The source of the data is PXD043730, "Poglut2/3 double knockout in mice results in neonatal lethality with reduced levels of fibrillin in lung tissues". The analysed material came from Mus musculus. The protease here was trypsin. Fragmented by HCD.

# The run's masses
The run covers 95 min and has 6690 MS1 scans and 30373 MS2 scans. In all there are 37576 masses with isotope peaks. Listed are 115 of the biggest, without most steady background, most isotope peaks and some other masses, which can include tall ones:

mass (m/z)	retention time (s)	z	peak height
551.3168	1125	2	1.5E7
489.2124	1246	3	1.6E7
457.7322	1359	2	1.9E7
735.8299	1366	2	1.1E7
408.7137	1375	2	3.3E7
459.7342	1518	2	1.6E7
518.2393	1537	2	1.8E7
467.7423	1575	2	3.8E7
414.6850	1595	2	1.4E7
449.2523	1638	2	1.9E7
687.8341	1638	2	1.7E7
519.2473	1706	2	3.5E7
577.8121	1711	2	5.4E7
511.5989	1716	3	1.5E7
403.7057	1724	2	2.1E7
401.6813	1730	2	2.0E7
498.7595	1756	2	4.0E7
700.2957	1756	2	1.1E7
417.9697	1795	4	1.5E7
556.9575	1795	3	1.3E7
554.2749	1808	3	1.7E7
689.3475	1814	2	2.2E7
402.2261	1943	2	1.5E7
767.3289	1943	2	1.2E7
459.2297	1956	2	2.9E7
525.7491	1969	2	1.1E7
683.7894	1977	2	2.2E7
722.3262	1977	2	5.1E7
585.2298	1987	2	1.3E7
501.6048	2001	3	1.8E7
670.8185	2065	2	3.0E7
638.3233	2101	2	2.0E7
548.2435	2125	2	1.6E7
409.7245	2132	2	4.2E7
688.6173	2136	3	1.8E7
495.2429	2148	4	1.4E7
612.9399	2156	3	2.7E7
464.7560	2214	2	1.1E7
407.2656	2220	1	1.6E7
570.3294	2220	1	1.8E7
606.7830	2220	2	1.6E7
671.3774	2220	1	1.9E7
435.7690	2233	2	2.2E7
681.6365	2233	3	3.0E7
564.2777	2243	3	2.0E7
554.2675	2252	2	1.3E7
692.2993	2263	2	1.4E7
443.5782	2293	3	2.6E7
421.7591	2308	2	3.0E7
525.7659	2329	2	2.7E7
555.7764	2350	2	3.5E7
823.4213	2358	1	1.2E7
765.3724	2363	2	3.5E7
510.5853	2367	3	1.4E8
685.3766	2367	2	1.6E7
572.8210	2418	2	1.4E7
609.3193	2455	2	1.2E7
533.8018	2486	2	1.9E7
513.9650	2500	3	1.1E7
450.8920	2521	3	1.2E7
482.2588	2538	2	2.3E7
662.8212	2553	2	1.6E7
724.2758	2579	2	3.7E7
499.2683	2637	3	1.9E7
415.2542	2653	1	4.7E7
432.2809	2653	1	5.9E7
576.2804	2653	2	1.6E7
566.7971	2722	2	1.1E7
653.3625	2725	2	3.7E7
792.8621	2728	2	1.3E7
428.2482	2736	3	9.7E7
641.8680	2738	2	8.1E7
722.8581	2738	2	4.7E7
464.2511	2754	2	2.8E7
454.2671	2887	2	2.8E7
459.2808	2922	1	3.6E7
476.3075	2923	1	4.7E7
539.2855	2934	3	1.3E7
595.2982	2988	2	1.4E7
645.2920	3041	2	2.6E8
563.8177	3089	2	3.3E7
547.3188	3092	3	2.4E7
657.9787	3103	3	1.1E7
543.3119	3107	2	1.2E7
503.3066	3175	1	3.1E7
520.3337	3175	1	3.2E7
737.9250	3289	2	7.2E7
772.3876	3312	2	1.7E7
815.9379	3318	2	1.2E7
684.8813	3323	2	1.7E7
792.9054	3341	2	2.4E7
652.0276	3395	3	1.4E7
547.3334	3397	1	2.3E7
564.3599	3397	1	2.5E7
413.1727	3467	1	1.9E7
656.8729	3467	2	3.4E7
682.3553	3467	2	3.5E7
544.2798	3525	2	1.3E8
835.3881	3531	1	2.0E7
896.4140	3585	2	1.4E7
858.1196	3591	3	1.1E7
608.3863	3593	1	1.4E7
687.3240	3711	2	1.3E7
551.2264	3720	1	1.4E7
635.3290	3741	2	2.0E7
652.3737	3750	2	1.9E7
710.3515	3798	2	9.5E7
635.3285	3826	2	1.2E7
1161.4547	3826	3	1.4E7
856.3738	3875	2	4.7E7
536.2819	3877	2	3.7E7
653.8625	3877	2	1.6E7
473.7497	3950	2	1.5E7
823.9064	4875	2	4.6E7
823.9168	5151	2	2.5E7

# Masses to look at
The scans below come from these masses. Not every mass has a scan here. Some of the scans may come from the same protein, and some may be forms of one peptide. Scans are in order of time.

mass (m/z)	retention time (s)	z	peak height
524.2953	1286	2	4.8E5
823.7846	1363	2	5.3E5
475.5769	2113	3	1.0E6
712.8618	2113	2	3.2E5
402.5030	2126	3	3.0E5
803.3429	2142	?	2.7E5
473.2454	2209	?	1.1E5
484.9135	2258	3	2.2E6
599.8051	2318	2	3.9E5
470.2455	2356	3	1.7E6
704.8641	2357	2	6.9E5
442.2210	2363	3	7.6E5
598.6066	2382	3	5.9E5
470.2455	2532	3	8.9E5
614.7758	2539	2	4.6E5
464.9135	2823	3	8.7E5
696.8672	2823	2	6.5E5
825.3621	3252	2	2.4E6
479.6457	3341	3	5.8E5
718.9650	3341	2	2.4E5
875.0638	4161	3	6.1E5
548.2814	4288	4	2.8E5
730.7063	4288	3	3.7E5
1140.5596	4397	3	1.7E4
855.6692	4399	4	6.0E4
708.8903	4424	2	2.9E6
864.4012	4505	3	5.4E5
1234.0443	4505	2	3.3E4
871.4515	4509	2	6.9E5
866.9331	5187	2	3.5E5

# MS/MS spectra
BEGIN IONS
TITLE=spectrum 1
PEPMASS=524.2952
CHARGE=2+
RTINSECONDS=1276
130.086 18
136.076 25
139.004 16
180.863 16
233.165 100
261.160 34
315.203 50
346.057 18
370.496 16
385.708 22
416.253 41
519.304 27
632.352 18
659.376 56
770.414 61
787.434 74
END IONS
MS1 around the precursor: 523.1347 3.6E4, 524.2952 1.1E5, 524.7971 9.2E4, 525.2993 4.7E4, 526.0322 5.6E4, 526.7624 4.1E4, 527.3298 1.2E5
Fragment assignments:
a2	233.165
y7	787.434
y7-17	770.414
y6	659.376
y3	315.203
y4	416.253
b2	261.160
y7-17(2+)	385.708
y1-17	130.086
b5	632.352
Top hit: FLQKDTPAK
Probability correct: 99%
Competing matches: -
Source protein: a variant or close relative of Periostin (Postn, Q62009)

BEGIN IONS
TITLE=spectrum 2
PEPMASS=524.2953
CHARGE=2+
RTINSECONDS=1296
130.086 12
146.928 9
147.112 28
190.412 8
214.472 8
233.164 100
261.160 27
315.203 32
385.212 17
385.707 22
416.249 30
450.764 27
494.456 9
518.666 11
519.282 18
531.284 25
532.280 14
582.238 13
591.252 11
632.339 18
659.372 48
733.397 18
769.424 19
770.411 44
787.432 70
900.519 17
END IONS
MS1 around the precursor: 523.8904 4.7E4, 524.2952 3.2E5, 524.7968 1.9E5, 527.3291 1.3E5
The same precursor as scan 1 and at about the same time. The peaks in common include that scan's b2, b5, y3, y4, y6 and y7.
Fragment assignments:
a2	233.164
y7	787.432
y6	659.372
y7-17	770.411
y3	315.203
y4	416.249
y1	147.112
y8(2+)	450.764
b2	261.160
y5	531.284
y7-17(2+)	385.707
y7-18	769.424
b5	632.339
b6	733.397
y8	900.519
y7-18(2+)	385.212
y1-17	130.086
Top hit: FLQKDTPAK
Probability correct: 99%
Competing matches: -
Source protein: a variant or close relative of Periostin (Postn, Q62009)

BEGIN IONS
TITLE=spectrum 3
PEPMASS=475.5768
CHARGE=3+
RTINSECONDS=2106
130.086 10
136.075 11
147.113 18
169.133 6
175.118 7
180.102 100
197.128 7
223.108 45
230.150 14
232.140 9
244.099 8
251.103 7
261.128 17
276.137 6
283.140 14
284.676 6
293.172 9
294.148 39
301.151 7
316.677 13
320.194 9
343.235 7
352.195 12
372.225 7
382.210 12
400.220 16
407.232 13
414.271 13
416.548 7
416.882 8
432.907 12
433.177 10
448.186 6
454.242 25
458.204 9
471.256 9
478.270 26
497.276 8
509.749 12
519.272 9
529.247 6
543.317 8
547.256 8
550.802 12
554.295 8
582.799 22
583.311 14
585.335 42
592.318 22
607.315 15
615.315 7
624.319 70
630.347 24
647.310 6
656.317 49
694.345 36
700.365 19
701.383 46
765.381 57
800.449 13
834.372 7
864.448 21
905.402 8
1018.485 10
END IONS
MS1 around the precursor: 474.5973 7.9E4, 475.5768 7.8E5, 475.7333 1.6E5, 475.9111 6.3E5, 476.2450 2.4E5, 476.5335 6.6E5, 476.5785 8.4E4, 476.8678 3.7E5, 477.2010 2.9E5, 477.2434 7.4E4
Fragment assignments:
y12-64(2+)	624.319
y7	765.381
y12(2+)	656.317
y7-64	701.383
y2	294.148
y6	694.345
y4	478.270
precursor-64(3+)	454.242
y6-64	630.347
y11(2+)	582.799
y8	864.448
y1	147.113
b2	261.128
internal-GDKV	400.220
y5	607.315
y2-64	230.150
y4-64	414.271
y8-64	800.449
y3	407.232
y11-64(2+)	550.802
b10(2+)	509.749
y1-17	130.086
b4	433.177
b10	1018.485
y5-64	543.317
y10(2+)	554.295
internal-GDK	301.151
y3-64	343.235
b2-64	197.128
internal-M(ox)GDK	448.186
y2-18	276.137
y12-18(2+)	647.310
Top hit: IM(ox)GDKVASEALM(ox)K
Probability correct: 99%
Competing matches: -
Source protein: Periostin (Postn, Q62009)

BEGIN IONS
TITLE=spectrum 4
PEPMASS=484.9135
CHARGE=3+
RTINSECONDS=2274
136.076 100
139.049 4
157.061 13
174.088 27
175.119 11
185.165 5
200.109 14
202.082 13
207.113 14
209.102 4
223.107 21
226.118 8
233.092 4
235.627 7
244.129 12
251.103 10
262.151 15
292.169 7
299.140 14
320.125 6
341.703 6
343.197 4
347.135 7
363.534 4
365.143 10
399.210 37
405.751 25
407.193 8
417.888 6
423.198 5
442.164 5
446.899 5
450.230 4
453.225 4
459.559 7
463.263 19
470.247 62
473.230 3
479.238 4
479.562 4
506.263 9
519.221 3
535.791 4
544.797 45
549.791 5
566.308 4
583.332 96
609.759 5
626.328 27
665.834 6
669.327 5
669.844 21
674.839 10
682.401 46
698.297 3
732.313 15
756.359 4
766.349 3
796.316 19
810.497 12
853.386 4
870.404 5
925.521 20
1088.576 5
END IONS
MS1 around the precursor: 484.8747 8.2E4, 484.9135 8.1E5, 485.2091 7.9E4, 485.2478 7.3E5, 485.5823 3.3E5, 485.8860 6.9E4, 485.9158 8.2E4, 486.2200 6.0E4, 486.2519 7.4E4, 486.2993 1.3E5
Fragment assignments:
Imm-Y	136.076
y5	583.332
y4	470.247
y6	682.401
y9(2+)	544.797
y3	399.210
y10(2+)	626.328
a2	174.088
y7(2+)	405.751
internal-SY-28	223.107
y11(2+)	669.844
y8	925.521
y8(2+)	463.263
y2	262.151
y3(2+)	200.109
b2	202.082
internal-DK	244.129
y7	810.497
y1	175.119
internal-SY	251.103
b3	365.143
internal-YDKV	506.263
internal-YDK	407.193
y4(2+)	235.627
b3-18	347.135
y5(2+)	292.169
y10(3+)	417.888
y6(2+)	341.703
b7	870.404
y11(3+)	446.899
y9	1088.576
internal-YYD	442.164
y9-18(2+)	535.791
y4-17	453.225
precursor-17(3+)	479.238
internal-SY-18	233.092
y9(3+)	363.534
internal-DKV	343.197
internal-AH	209.102
y5-17	566.308
Top hit: NSYYDKVLAHSR
Probability correct: 99%
Competing matches: -
Source protein: Periostin (Postn, Q62009)

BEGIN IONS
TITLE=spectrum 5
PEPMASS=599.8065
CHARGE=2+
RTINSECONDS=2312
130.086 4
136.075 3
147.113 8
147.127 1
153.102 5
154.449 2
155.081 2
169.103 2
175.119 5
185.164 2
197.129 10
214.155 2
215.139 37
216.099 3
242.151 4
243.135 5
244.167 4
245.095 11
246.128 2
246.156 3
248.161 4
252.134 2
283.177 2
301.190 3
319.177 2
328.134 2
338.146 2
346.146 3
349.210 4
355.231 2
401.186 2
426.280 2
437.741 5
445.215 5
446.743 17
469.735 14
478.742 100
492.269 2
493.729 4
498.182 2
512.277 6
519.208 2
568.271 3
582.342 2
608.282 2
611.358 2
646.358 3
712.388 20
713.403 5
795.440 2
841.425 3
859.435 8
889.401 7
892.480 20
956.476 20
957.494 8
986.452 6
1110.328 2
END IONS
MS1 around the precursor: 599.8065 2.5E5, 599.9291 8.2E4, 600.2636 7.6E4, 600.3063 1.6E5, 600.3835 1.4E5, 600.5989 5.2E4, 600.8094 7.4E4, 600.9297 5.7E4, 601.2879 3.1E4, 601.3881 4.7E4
Fragment assignments:
y8(2+)	478.742
a2	215.139
y8-64	892.480
y6	712.388
y8	956.476
y8-64(2+)	446.743
y8-18(2+)	469.735
internal-PM(ox)	245.095
y7	859.435
y1	147.113
y4	512.277
b2	243.135
internal-PM(ox)TV	445.215
y2	248.161
y3	349.210
y1-17	130.086
internal-PM(ox)T	346.146
y7-18	841.425
Imm-Y	136.075
internal-PM(ox)T-18	328.134
Top hit: EIPM(ox)TVYTTK
Probability correct: 99%
Competing matches: -
Source protein: Periostin (Postn, Q62009)

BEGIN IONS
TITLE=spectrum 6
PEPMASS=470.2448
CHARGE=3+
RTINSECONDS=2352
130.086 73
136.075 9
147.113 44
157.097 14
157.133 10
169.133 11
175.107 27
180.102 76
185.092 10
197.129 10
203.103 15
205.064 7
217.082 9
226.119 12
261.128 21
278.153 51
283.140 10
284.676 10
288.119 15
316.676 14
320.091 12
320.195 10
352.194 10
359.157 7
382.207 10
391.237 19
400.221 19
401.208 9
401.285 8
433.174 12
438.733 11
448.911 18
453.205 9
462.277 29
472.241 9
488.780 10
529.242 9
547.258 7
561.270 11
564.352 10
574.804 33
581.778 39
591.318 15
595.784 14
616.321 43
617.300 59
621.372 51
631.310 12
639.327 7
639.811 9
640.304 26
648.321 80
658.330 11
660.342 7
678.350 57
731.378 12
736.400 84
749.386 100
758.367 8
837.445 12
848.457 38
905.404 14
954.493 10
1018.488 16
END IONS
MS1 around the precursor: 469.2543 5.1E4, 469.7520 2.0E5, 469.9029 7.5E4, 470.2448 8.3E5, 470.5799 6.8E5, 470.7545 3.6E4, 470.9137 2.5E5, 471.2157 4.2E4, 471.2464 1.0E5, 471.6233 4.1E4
Compared with scan 3, the neutral mass is about 16.00 Da lighter. The peaks in common include scan 3's b2, b4, b10 and y1. Shifted by that mass: that scan's y2 to 278.153, y3 to 391.237, y4 to 462.277, y5 to 591.318, y6 to 678.350.
Fragment assignments:
y7	749.386
y12(2+)	648.321
y1-17	130.086
y6	678.350
y2	278.153
y1	147.113
y12-64(2+)	616.321
y8	848.457
y11(2+)	574.804
y4	462.277
b2	261.128
y3	391.237
internal-GDKV	400.221
precursor-64(3+)	448.911
b10	1018.488
internal-ASE	288.119
y5	591.318
internal-M(ox)GD	320.091
b7	731.378
b4	433.174
b5	561.270
b2-64	197.129
b10-64	954.493
y9(2+)	488.780
y12-17(2+)	639.811
internal-SE	217.082
internal-ASEA	359.157
internal-M(ox)G	205.064
b6	660.342
Top hit: IM(ox)GDKVASEALMK
Probability correct: 99%
Competing matches: -
Source protein: Periostin (Postn, Q62009)

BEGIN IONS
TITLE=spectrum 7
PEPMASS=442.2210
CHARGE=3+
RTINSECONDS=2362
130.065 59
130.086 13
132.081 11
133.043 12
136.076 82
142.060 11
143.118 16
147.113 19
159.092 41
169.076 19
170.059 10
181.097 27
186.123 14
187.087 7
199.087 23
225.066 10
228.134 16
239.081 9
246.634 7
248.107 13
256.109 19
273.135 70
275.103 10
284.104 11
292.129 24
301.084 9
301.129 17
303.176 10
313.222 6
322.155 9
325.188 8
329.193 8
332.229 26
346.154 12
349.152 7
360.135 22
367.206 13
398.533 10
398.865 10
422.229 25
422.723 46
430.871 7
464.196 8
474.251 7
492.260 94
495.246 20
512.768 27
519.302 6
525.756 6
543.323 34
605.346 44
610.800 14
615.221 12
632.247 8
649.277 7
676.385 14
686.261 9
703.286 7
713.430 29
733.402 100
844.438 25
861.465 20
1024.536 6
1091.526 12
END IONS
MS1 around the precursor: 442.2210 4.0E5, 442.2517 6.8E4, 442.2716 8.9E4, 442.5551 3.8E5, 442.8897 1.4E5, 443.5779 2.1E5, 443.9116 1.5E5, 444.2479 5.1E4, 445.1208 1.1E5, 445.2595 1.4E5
Fragment assignments:
y7	733.402
y4	492.260
Imm-Y	136.076
a2	273.135
y8-17(2+)	422.723
y5	605.346
Imm-W	159.092
y9(2+)	512.768
y3	332.229
y8-17	844.438
internal-YQ	292.129
y8	861.465
y1	147.113
b2	301.129
y6	676.385
internal-GK	186.123
y7(2+)	367.206
y1-17	130.086
internal-C(cam)GK	346.154
Imm-C(cam)	133.043
b2-17	284.104
y5(2+)	303.176
b3	464.196
b5-17	632.247
internal-YQG	349.152
y4-18	474.251
b6-17	703.286
y4(2+)	246.634
b5	649.277
y9	1024.536
Top hit: NWYQGAIC(cam)GKK
Probability correct: 99%
Competing matches: -
Source protein: Periostin (Postn, Q62009)

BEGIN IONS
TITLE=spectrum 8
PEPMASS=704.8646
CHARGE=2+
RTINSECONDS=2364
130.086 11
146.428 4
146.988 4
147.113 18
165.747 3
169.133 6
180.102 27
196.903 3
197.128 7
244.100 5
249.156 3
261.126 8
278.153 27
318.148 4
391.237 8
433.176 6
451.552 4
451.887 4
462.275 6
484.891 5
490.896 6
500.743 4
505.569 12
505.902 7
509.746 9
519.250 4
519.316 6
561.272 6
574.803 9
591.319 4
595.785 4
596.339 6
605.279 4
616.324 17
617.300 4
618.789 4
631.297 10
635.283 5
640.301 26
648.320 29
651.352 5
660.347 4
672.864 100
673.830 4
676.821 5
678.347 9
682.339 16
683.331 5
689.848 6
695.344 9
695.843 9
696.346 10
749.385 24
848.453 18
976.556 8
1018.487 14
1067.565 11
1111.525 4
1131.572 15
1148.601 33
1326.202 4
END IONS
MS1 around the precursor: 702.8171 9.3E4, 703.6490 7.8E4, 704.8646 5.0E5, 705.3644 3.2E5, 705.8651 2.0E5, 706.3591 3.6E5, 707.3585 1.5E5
The same neutral mass as scan 6, in a different charge state and at about the same time. Recurring here: scan 6's y3, y4, y5, y6, y7, y8, y11(2+) and y12(2+).
Fragment assignments:
precursor-64(2+)	672.864
y11	1148.601
y12(2+)	648.320
y2	278.153
y7	749.385
y8	848.453
y1	147.113
y12-64(2+)	616.324
b11	1131.572
b10	1018.487
y1-17	130.086
precursor-17(2+)	696.346
b10(2+)	509.746
y11(2+)	574.803
y6	678.347
b2	261.126
y9	976.556
y3	391.237
b2-64	197.128
b4	433.176
b5	561.272
y4	462.275
b6-64	596.339
b3	318.148
b10-18(2+)	500.743
y5	591.319
Top hit: IM(ox)GDKVASEALMK
Probability correct: 99%
Competing matches: -
Source protein: Periostin (Postn, Q62009)

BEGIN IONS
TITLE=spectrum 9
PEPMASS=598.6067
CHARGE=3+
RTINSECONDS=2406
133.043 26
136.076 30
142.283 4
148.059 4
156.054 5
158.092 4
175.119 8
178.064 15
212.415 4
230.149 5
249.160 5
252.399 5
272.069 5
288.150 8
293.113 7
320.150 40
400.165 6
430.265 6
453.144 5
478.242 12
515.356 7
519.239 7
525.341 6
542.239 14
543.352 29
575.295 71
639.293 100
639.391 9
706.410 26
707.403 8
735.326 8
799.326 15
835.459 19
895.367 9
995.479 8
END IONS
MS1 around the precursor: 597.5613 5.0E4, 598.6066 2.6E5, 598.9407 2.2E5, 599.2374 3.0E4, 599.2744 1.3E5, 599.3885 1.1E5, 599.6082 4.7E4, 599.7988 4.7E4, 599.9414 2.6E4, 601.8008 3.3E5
Fragment assignments:
y5	639.293
y5-64	575.295
y5(2+)	320.150
Imm-Y	136.076
b5	543.352
Imm-C(cam)	133.043
b6	706.410
b7	835.459
y6	799.326
y4	542.239
y4-64	478.242
b8	995.479
y1	175.119
y6-64	735.326
y5-64(2+)	288.150
internal-YE	293.113
a5	515.356
b5-18	525.341
y6(2+)	400.165
b4	430.265
internal-YEC(cam)	453.144
b2	230.149
y1-17	158.092
Top hit: KTTVLYEC(cam)C(cam)PGYM(ox)R
Probability correct: 99%
Competing matches: -
Source protein: Periostin (Postn, Q62009)

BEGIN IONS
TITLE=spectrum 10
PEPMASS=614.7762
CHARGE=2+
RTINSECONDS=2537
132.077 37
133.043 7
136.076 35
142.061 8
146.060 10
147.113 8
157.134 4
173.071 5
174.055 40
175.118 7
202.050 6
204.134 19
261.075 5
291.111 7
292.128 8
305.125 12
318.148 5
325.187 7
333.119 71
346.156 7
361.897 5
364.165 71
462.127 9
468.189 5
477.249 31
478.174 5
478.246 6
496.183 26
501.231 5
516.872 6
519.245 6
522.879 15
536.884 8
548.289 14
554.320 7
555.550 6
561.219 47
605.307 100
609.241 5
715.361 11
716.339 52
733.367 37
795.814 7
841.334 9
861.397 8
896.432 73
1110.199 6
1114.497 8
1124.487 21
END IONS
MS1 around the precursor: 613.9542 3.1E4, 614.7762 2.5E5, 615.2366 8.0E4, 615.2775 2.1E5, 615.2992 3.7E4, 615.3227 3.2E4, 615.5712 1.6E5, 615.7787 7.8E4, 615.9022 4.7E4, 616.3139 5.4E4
Fragment assignments:
y6	605.307
y8	896.432
y3	364.165
b2	333.119
y7-17	716.339
y7	733.367
Imm-Y	136.076
y4	477.249
b3	496.183
y2	204.134
y5	548.289
a2	305.125
internal-YQ	292.128
y9	1114.497
y1	147.113
Imm-C(cam)	133.043
y3-18	346.156
a3	468.189
b3-18	478.174
Top hit: NW(diox)YQGAIC(cam)GK
Probability correct: 90%
Competing matches: -
Source protein: Periostin (Postn, Q62009)

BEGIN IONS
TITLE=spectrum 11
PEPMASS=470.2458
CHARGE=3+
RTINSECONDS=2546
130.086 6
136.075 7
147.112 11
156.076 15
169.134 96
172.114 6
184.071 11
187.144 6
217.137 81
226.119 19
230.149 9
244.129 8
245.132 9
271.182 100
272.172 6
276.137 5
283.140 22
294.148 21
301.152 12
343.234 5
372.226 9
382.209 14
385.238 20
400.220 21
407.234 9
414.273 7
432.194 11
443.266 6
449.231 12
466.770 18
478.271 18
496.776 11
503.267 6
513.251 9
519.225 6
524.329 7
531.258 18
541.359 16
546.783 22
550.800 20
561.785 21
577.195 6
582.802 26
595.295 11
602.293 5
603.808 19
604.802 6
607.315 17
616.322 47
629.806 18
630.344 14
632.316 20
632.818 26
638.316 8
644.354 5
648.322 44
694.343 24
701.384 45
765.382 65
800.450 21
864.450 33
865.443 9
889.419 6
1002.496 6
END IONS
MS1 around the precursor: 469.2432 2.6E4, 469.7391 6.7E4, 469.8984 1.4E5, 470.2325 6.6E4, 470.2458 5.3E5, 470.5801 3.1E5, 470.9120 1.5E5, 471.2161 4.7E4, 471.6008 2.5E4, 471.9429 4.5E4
Compared with scan 3, the neutral mass is about 15.99 Da lighter. Shared peaks include that scan's y2, y3, y4, y5, y6, y7, y8 and y11(2+). Moved by the same mass, divided by the ion's charge: that scan's b2 to 245.132, b10 to 1002.496, y12(2+) to 648.322.
Fragment assignments:
a2	217.137
y7	765.382
y12-64(2+)	616.322
y7-64	701.384
y12(2+)	648.322
y8	864.450
y11(2+)	582.802
y6	694.343
y8-64	800.450
y2	294.148
internal-GDKV	400.220
y11-64(2+)	550.800
y4	478.271
y5	607.315
y6-64	630.344
internal-GDK	301.152
internal-MGDK	432.194
y1	147.112
y9(2+)	496.776
y2-64	230.149
y3	407.234
b2	245.132
y4-64	414.273
y1-17	130.086
b10	1002.496
y3-64	343.234
b6	644.354
y2-18	276.137
Top hit: IMGDKVASEALM(ox)K
Probability correct: 99%
Competing matches: -
Source protein: Periostin (Postn, Q62009)

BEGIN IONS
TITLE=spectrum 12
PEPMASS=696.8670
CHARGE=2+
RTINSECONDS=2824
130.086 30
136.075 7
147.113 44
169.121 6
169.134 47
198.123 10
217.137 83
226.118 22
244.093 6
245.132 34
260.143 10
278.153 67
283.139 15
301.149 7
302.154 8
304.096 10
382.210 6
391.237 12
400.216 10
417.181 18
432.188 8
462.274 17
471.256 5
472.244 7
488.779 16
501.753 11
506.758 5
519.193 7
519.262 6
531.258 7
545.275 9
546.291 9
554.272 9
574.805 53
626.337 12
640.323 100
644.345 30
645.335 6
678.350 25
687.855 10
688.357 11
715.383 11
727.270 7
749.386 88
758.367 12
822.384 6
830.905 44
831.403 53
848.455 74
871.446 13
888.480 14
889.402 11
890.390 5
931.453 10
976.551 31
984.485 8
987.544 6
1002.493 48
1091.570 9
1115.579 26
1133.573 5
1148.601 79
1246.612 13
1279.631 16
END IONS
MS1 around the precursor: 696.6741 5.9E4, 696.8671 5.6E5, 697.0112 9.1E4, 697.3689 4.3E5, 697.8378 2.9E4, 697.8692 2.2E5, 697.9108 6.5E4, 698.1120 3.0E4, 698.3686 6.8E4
Compared with scan 6, the neutral mass is about 15.99 Da lighter. Recurring here: scan 6's y2, y3, y4, y6, y7, y8, y9(2+) and y11(2+). Moved by the same mass: that scan's b2 to 245.132, b4 to 417.181, b5 to 545.275, b6 to 644.345, b7 to 715.383.
Fragment assignments:
y12(2+)	640.323
y7	749.386
a2	217.137
y11	1148.601
y8	848.455
y2	278.153
y11(2+)	574.805
b10	1002.493
y1	147.113
b2	245.132
y9	976.551
y1-17	130.086
b6	644.345
b11	1115.579
y6	678.350
b4	417.181
y4	462.274
y12	1279.631
y9(2+)	488.779
b12	1246.612
b6-18	626.337
y3	391.237
precursor-17(2+)	688.357
b10(2+)	501.753
b7	715.383
b9	931.453
precursor-18(2+)	687.855
y2-18	260.143
internal-MGD	304.096
internal-GDKV	400.216
b5	545.275
y10(2+)	546.291
y10	1091.570
b10-18	984.485
b3	302.154
internal-GDK	301.149
Top hit: IMGDKVASEALMK
Probability correct: 99%
Competing matches: -
Source protein: Periostin (Postn, Q62009)

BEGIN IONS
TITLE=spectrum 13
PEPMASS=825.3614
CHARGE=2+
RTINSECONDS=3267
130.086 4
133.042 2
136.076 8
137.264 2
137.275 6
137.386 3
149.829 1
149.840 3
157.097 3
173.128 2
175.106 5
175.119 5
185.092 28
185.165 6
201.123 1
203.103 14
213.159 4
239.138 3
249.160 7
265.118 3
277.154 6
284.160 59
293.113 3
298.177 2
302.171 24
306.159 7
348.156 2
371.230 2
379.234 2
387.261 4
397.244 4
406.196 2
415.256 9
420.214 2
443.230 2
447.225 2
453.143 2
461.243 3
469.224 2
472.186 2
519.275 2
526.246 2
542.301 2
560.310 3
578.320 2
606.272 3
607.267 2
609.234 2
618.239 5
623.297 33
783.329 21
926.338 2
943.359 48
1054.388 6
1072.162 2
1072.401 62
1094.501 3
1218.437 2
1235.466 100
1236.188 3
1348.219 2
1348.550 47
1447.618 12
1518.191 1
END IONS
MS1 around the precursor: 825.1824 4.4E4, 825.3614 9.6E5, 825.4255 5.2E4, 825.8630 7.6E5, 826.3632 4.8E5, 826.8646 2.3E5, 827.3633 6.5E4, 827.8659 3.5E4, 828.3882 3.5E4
Fragment assignments:
y9	1235.466
y8	1072.401
b3-18	284.160
y7	943.359
y10	1348.550
y5	623.297
b2-18	185.092
b3	302.171
y6	783.329
b2	203.103
y11	1447.618
b4	415.256
Imm-Y	136.076
y2	306.159
internal-LY-28	249.160
y8-18	1054.388
internal-LY	277.154
internal-VL-28	185.165
a2	175.106
y1	175.119
y9(2+)	618.239
internal-VL	213.159
a4	387.261
b4-18	397.244
b5-18	560.310
y5-17	606.272
internal-YE	293.113
internal-YE-28	265.118
internal-TV-28	173.128
y7(2+)	472.186
y9-17	1218.437
y7-17	926.338
y3	469.224
b5	578.320
Imm-C(cam)	133.042
y4	526.246
y9-18(2+)	609.234
internal-YEC(cam)	453.143
internal-LYE	406.196
internal-TV	201.123
Top hit: TTVLYEC(cam)C(cam)PGYMR
Probability correct: 99%
Competing matches: -
Source protein: Periostin (Postn, Q62009)

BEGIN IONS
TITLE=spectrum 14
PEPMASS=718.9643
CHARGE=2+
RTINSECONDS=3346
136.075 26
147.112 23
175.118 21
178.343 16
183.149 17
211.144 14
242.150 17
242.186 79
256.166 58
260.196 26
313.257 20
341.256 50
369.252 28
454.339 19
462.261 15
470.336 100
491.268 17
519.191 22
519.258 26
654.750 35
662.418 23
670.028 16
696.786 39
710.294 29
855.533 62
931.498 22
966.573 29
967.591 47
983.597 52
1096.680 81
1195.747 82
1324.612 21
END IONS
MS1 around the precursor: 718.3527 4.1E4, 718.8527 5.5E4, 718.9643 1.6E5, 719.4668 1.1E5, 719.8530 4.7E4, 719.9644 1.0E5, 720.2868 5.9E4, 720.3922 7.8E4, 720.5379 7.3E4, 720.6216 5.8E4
Fragment assignments:
y4	470.336
y11	1195.747
y10	1096.680
b2	242.186
y8	855.533
y9	983.597
b3	341.256
b9	967.591
y9-17	966.573
y2	260.196
y1	147.112
y12(2+)	662.418
a3	313.257
b4	454.339
internal-PI-28	183.149
internal-IQ	242.150
internal-PI	211.144
Top hit: IKVIQGSLQPIIK
Probability correct: 99%
Competing matches: -
Source protein: Periostin (Postn, Q62009)

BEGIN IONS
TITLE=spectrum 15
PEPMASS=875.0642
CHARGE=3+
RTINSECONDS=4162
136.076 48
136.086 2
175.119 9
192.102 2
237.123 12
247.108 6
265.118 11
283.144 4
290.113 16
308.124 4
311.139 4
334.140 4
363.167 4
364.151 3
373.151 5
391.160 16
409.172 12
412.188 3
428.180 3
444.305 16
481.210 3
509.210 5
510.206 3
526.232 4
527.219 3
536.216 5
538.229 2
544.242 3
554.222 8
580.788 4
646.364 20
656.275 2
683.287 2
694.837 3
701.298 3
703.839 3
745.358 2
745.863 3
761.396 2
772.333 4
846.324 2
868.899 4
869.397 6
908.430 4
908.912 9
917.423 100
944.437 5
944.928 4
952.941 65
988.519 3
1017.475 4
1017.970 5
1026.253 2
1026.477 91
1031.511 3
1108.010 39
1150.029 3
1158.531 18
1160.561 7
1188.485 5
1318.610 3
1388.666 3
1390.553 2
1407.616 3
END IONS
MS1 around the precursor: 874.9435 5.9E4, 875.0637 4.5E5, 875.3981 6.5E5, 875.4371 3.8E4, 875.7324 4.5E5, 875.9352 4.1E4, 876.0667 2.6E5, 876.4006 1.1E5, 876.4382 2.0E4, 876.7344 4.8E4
Fragment assignments:
y15(2+)	917.423
y17(2+)	1026.477
y16(2+)	952.941
Imm-Y	136.076
y18(2+)	1108.010
y5	646.364
y19(2+)	1158.531
b4-18	391.160
y3	444.305
b3-18	290.113
b4	409.172
internal-YT-28	237.123
internal-YT	265.118
y1	175.119
y15-17(2+)	908.912
b5-18	554.222
internal-YT-18	247.108
y14(2+) 13C	869.397
y17-17(2+)	1017.970
y16-17(2+)	944.437
b3	308.124
internal-YF-28	283.144
y14(2+)	868.899
b7-18	772.333
y17-18(2+)	1017.475
internal-YF	311.139
internal-YTY	428.180
y10-17	1318.610
b6-18	701.298
internal-TYF	412.188
y11-18	1388.666
y19-17(2+)	1150.029
y11(2+)	703.839
y8	988.519
y11-18(2+)	694.837
y6	761.396
Top hit: GSYTYFAPSNEAW(diox)ENLDSDIRR
Probability correct: 85%
Competing matches: none of these (15%)
Source protein: Periostin (Postn, Q62009)

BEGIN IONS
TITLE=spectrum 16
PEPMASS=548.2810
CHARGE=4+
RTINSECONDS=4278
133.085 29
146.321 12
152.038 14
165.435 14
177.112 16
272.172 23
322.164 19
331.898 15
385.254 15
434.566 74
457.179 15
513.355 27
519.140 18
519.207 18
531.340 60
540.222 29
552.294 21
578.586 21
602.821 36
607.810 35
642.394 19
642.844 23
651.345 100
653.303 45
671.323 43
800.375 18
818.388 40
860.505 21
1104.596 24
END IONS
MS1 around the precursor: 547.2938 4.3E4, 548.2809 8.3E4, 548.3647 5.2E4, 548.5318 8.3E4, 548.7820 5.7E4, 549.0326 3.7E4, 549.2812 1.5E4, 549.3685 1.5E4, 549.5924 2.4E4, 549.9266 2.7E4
Fragment assignments:
y11(2+)	651.345
y11(3+)	434.566
b6-18	653.303
b6	671.323
b7	818.388
y10(2+)	602.821
b5-18	540.222
y4	513.355
y11-17(2+)	642.844
y2	272.172
y7	860.505
y9(2+)	552.294
y5	642.394
b7-18	800.375
b4	457.179
y3	385.254
Top hit: DGHFTLFAPTNEAFEKLPR
Probability correct: 99%
Competing matches: -
Source protein: Periostin (Postn, Q62009)

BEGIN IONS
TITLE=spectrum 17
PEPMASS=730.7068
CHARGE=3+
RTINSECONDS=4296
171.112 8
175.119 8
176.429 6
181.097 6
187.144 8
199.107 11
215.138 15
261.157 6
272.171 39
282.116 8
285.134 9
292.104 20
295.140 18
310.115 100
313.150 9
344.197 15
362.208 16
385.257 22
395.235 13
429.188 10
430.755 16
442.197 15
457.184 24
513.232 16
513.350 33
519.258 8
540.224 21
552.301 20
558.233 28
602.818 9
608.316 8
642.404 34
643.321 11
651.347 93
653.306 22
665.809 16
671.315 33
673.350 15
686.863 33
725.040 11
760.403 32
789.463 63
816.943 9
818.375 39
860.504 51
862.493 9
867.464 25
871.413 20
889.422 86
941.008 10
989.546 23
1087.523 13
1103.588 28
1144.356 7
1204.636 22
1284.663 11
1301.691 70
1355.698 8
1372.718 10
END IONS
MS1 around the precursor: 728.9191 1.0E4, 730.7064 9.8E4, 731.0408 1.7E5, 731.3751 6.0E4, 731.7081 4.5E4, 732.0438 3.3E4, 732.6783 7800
The same neutral mass as scan 16, in a different charge state and at about the same time. The peaks in common include scan 16's y2, y3, y4, y5, y7, y9(2+), y10(2+) and y11(2+).
Fragment assignments:
b3	310.115
y11(2+)	651.347
b8	889.422
y11	1301.691
y6	789.463
y7	860.504
b7	818.375
y2	272.171
y5	642.404
y4	513.350
y12(2+)	686.863
b6	671.315
y13(2+)	760.403
b5	558.233
y9	1103.588
y15(2+)	867.464
b4	457.184
y8	989.546
b6-18	653.306
y3	385.257
y10	1204.636
b5-18	540.224
y9(2+)	552.301
b3-18	292.104
b8-18	871.413
internal-PTN-18	295.140
b12(2+)	665.809
internal-FTL	362.208
y7(2+)	430.755
internal-PTNEA	513.232
internal-TL	215.138
internal-FTL-18	344.197
internal-PTNE	442.197
b10	1087.523
y6(2+)	395.235
a6	643.321
internal-PT	199.107
precursor-17(3+)	725.040
y11-17	1284.663
y12	1372.718
y16(2+)	941.008
a4	429.188
internal-HF	285.134
y10(2+)	602.818
internal-PTN	313.150
y14(2+)	816.943
internal-PT-28	171.112
internal-TL-28	187.144
y12-17	1355.698
y1	175.119
a3	282.116
internal-PT-18	181.097
Top hit: DGHFTLFAPTNEAFEKLPR
Probability correct: 99%
Competing matches: -
Source protein: Periostin (Postn, Q62009)

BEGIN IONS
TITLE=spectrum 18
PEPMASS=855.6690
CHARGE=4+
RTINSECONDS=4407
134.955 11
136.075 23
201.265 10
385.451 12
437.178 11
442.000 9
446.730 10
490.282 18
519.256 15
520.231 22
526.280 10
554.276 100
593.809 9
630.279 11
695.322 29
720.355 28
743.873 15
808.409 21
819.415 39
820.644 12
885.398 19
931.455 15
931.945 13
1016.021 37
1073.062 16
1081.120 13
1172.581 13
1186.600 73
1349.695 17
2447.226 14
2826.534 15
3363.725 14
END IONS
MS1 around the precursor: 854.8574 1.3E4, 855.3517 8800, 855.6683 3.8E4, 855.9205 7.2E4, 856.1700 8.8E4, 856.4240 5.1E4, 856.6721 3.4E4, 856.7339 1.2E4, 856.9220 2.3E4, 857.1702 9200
Fragment assignments:
b5	554.276
y11	1186.600
y7	819.415
y18(2+)	1016.021
b12(2+)	695.322
y6	720.355
Imm-Y	136.075
y4	520.231
b8	885.398
b5-64	490.282
y13(2+)	743.873
a5	526.280
y11(2+)	593.809
Top hit: HGM(ox)VIPSM(ox)YNNLGLFINHYPNGVVTVNC(cam)AR
Probability correct: 90%
Competing matches: -
Source protein: Periostin (Postn, Q62009)

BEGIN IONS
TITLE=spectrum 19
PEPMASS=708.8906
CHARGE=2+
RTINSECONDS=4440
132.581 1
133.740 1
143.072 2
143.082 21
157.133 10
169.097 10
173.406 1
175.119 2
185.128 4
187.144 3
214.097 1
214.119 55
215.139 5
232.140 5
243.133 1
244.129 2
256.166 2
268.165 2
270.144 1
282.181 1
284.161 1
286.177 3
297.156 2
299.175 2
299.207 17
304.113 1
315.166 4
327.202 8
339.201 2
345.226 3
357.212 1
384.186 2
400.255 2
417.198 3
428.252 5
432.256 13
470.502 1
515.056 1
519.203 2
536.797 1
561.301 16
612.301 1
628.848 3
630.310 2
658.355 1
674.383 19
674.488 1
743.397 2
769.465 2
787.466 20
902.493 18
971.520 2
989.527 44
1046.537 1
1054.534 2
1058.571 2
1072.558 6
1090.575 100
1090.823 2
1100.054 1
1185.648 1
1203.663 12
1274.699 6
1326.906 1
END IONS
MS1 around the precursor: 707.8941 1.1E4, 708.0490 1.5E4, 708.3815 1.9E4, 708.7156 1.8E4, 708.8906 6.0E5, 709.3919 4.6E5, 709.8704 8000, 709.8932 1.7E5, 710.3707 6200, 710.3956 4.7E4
Fragment assignments:
y10	1090.575
b3	214.119
y9	989.527
b2	143.082
y7	787.466
y6	674.383
y8	902.493
a4	299.207
y5	561.301
y4	432.256
y11	1203.663
internal-AI-28	157.133
b4	327.202
y12	1274.699
b11	1072.558
y2	232.140
internal-IT	215.139
b5	428.252
internal-AI	185.128
y3	345.226
y12-18(2+)	628.848
internal-ITSD	417.198
internal-AIT	286.177
internal-IT-28	187.144
b11-18	1054.534
y1	175.119
b7	630.310
y9-18	971.520
b8	743.397
internal-AAI	256.166
a5	400.255
internal-AIT-18	268.165
y7-18	769.465
internal-AAIT	357.212
internal-TSD	304.113
b7-18	612.301
b12	1185.648
internal-LE	243.133
Top hit: AAAITSDLLESLGR
Probability correct: 99%
Competing matches: -
Source protein: Periostin (Postn, Q62009)

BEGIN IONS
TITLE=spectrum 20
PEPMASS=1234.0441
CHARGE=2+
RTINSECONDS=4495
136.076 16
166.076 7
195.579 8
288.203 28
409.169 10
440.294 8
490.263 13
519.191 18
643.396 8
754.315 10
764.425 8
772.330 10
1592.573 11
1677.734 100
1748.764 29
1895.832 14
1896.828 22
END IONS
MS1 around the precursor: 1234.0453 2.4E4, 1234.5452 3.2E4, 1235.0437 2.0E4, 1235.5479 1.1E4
Fragment assignments:
y14	1677.734
y15	1748.764
y2	288.203
y16 13C	1896.828
Imm-Y	136.076
y16	1895.832
y4	490.263
b7-18	772.330
b4	409.169
Top hit: GSYTYFAPSNEAW(diox)ENLDSDIR
Probability correct: 35%
Competing matches: none of these (65%)
Source protein: Periostin (Postn, Q62009), if the peptide is right

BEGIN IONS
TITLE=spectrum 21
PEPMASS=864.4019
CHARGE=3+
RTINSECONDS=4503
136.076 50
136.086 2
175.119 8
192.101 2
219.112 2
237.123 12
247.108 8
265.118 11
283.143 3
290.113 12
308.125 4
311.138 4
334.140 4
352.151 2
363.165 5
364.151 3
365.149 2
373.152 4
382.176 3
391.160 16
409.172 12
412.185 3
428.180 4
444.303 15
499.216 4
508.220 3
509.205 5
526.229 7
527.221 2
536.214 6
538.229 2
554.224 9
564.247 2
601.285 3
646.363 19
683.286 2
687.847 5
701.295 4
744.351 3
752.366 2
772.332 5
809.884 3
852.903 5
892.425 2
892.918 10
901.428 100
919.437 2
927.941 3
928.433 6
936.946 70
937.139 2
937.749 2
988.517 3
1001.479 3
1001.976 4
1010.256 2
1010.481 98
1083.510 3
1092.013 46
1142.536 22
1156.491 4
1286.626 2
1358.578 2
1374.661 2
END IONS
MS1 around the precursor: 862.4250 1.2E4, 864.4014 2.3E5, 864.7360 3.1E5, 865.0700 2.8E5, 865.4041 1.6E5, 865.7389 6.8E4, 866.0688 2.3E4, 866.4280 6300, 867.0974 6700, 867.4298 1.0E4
Relative to scan 15, this peptide measures about 31.99 Da lighter. The peaks in common include scan 15's b3, b4, y1, y3, y5 and y8. Shifted by that mass, divided by the ion's charge: scan 15's y11(2+) to 687.847, y14(2+) to 852.903, y15(2+) to 901.428, y16(2+) to 936.946, y17(2+) to 1010.481.
Fragment assignments:
y15(2+)	901.428
y17(2+)	1010.481
y16(2+)	936.946
Imm-Y	136.076
y18(2+)	1092.013
y19(2+)	1142.536
y5	646.363
b4-18	391.160
y3	444.303
b4	409.172
internal-YT-28	237.123
b3-18	290.113
internal-YT	265.118
y15-17(2+)	892.918
b5-18	554.224
internal-YT-18	247.108
y1	175.119
y16-17(2+)	928.433
y14(2+)	852.903
y11(2+)	687.847
b7-18	772.332
internal-YTY	428.180
y17-17(2+)	1001.976
b3	308.125
internal-YF	311.138
internal-SYT-18	334.140
b6-18	701.295
internal-PSNEA	499.216
y16-18(2+)	927.941
internal-YF-28	283.143
internal-TYF	412.185
y17-18(2+)	1001.479
y8	988.517
internal-YFA	382.176
y15-18(2+)	892.425
internal-SYT	352.151
y12(2+)	752.366
internal-FA	219.112
Top hit: GSYTYFAPSNEAWENLDSDIRR
Probability correct: 99%
Competing matches: -
Source protein: Periostin (Postn, Q62009)

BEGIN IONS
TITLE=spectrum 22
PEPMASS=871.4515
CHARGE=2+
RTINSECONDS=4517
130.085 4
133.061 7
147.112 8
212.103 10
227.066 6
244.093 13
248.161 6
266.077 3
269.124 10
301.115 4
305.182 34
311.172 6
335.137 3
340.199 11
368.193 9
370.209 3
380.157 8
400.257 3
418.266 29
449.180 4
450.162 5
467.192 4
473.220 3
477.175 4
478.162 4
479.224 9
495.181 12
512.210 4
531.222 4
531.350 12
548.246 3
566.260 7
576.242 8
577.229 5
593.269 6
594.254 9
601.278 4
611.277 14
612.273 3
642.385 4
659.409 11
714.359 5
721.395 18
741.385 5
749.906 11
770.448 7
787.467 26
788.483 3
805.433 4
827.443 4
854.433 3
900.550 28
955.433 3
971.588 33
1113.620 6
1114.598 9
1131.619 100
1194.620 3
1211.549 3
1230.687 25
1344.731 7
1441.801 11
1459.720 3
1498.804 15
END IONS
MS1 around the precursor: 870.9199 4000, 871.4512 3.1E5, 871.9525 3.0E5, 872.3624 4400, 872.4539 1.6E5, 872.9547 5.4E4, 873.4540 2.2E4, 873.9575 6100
Fragment assignments:
y10	1131.619
y3	305.182
y9	971.588
y4	418.266
y8	900.550
y7	787.467
y11	1230.687
y13(2+)	721.395
y14	1498.804
b6	611.277
b2	244.093
y5	531.350
b5-17	495.181
y14(2+)	749.906
y6	659.409
internal-GPN	269.124
internal-PN	212.103
b6-17	594.254
y10-17	1114.598
internal-GPNV	368.193
y1	147.112
b4-18	380.157
y12	1344.731
internal-PNV	311.172
y2	248.161
b2-17	227.066
b6-18	593.269
y6-17	642.385
b3	301.115
y1-17	130.085
b5	512.210
b11	1211.549
internal-C(cam)ALQ	473.220
internal-LQQ	370.209
y4-18	400.257
b9	955.433
Top hit: DQGPNVC(cam)ALQQILGTK
Probability correct: 99%
Competing matches: -
Source protein: Periostin (Postn, Q62009)

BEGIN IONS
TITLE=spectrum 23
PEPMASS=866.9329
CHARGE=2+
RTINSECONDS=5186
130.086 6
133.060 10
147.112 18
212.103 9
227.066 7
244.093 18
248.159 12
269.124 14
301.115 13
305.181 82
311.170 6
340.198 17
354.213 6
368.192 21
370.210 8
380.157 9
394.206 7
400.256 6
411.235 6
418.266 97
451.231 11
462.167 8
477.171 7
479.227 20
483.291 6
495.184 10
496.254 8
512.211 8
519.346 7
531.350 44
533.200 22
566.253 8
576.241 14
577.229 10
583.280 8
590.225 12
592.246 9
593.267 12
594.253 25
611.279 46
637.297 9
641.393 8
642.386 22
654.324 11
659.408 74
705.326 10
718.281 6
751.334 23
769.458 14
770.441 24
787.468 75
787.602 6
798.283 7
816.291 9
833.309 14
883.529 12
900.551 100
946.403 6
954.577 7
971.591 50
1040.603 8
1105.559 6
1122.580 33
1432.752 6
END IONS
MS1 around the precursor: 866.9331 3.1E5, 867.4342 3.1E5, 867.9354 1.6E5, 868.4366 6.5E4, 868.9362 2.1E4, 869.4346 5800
Compared with scan 22, the neutral mass is about 9.04 Da lighter. The peaks in common include that scan's y2, y3, y4, y5, y6, y7, y8 and y9. Moved by the same mass: that scan's y10 to 1122.580.
Fragment assignments:
y8	900.551
y4	418.266
y3	305.181
y7	787.468
y6	659.408
y9	971.591
b6	611.279
y5	531.350
y10	1122.580
b6-17	594.253
y7-17	770.441
y6-17	642.386
internal-PNVC(triox)A	533.200
internal-GPNV	368.192
b2	244.093
y1	147.112
b8	833.309
internal-GPN	269.124
y7-18	769.458
b3	301.115
b6-18	593.267
y8-17	883.529
y2	248.159
b5-17	495.184
b8-17	816.291
b4-18	380.157
internal-PN	212.103
b5	512.211
internal-LQQ	370.210
y6-18	641.393
a6	583.280
internal-PNVC(triox)	462.167
b2-17	227.066
y4-18	400.256
y13	1432.752
internal-LQQI	483.291
y10-17	1105.559
internal-PNV	311.170
y1-17	130.086
Top hit: DQGPNVC(triox)ALQQILGTK
Probability correct: 90%
Competing matches: -
Source protein: Periostin (Postn, Q62009)

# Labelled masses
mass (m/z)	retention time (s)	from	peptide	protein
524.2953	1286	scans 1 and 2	FLQKDTPAK	a variant or close relative of Postn
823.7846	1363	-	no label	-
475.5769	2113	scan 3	IM(ox)GDKVASEALM(ox)K	Postn
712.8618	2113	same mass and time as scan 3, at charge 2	IM(ox)GDKVASEALM(ox)K	Postn
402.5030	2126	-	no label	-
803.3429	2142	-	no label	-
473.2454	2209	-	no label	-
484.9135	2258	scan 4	NSYYDKVLAHSR	Postn
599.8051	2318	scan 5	EIPM(ox)TVYTTK	Postn
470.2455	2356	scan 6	IM(ox)GDKVASEALMK	Postn
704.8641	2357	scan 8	IM(ox)GDKVASEALMK	Postn
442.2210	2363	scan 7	NWYQGAIC(cam)GKK	Postn
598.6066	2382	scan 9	KTTVLYEC(cam)C(cam)PGYM(ox)R	Postn
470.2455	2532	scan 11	IMGDKVASEALM(ox)K	Postn
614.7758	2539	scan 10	NW(diox)YQGAIC(cam)GK	Postn
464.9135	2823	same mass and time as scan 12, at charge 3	IMGDKVASEALMK	Postn
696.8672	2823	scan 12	IMGDKVASEALMK	Postn
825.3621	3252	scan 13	TTVLYEC(cam)C(cam)PGYMR	Postn
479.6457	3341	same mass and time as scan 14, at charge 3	IKVIQGSLQPIIK	Postn
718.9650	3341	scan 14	IKVIQGSLQPIIK	Postn
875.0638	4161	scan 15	GSYTYFAPSNEAW(diox)ENLDSDIRR	Postn
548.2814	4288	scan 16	DGHFTLFAPTNEAFEKLPR	Postn
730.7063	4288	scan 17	DGHFTLFAPTNEAFEKLPR	Postn
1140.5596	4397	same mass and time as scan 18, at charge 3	HGM(ox)VIPSM(ox)YNNLGLFINHYPNGVVTVNC(cam)AR	Postn
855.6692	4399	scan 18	HGM(ox)VIPSM(ox)YNNLGLFINHYPNGVVTVNC(cam)AR	Postn
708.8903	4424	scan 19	AAAITSDLLESLGR	Postn
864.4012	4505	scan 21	GSYTYFAPSNEAWENLDSDIRR	Postn
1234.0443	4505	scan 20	GSYTYFAPSNEAW(diox)ENLDSDIR (only a guess)	Postn, if the peptide is right
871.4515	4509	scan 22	DQGPNVC(cam)ALQQILGTK	Postn
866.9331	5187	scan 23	DQGPNVC(triox)ALQQILGTK	Postn

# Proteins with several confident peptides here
- Scans 1, 2, 3, 4, 5, 6, 7, 8, 9, 10, 11, 12, 13, 14, 15, 16, 17, 18, 19, 21, 22 and 23: 14 peptides of Periostin (Postn, Q62009) or of its close relatives. Scan 20 may belong here too.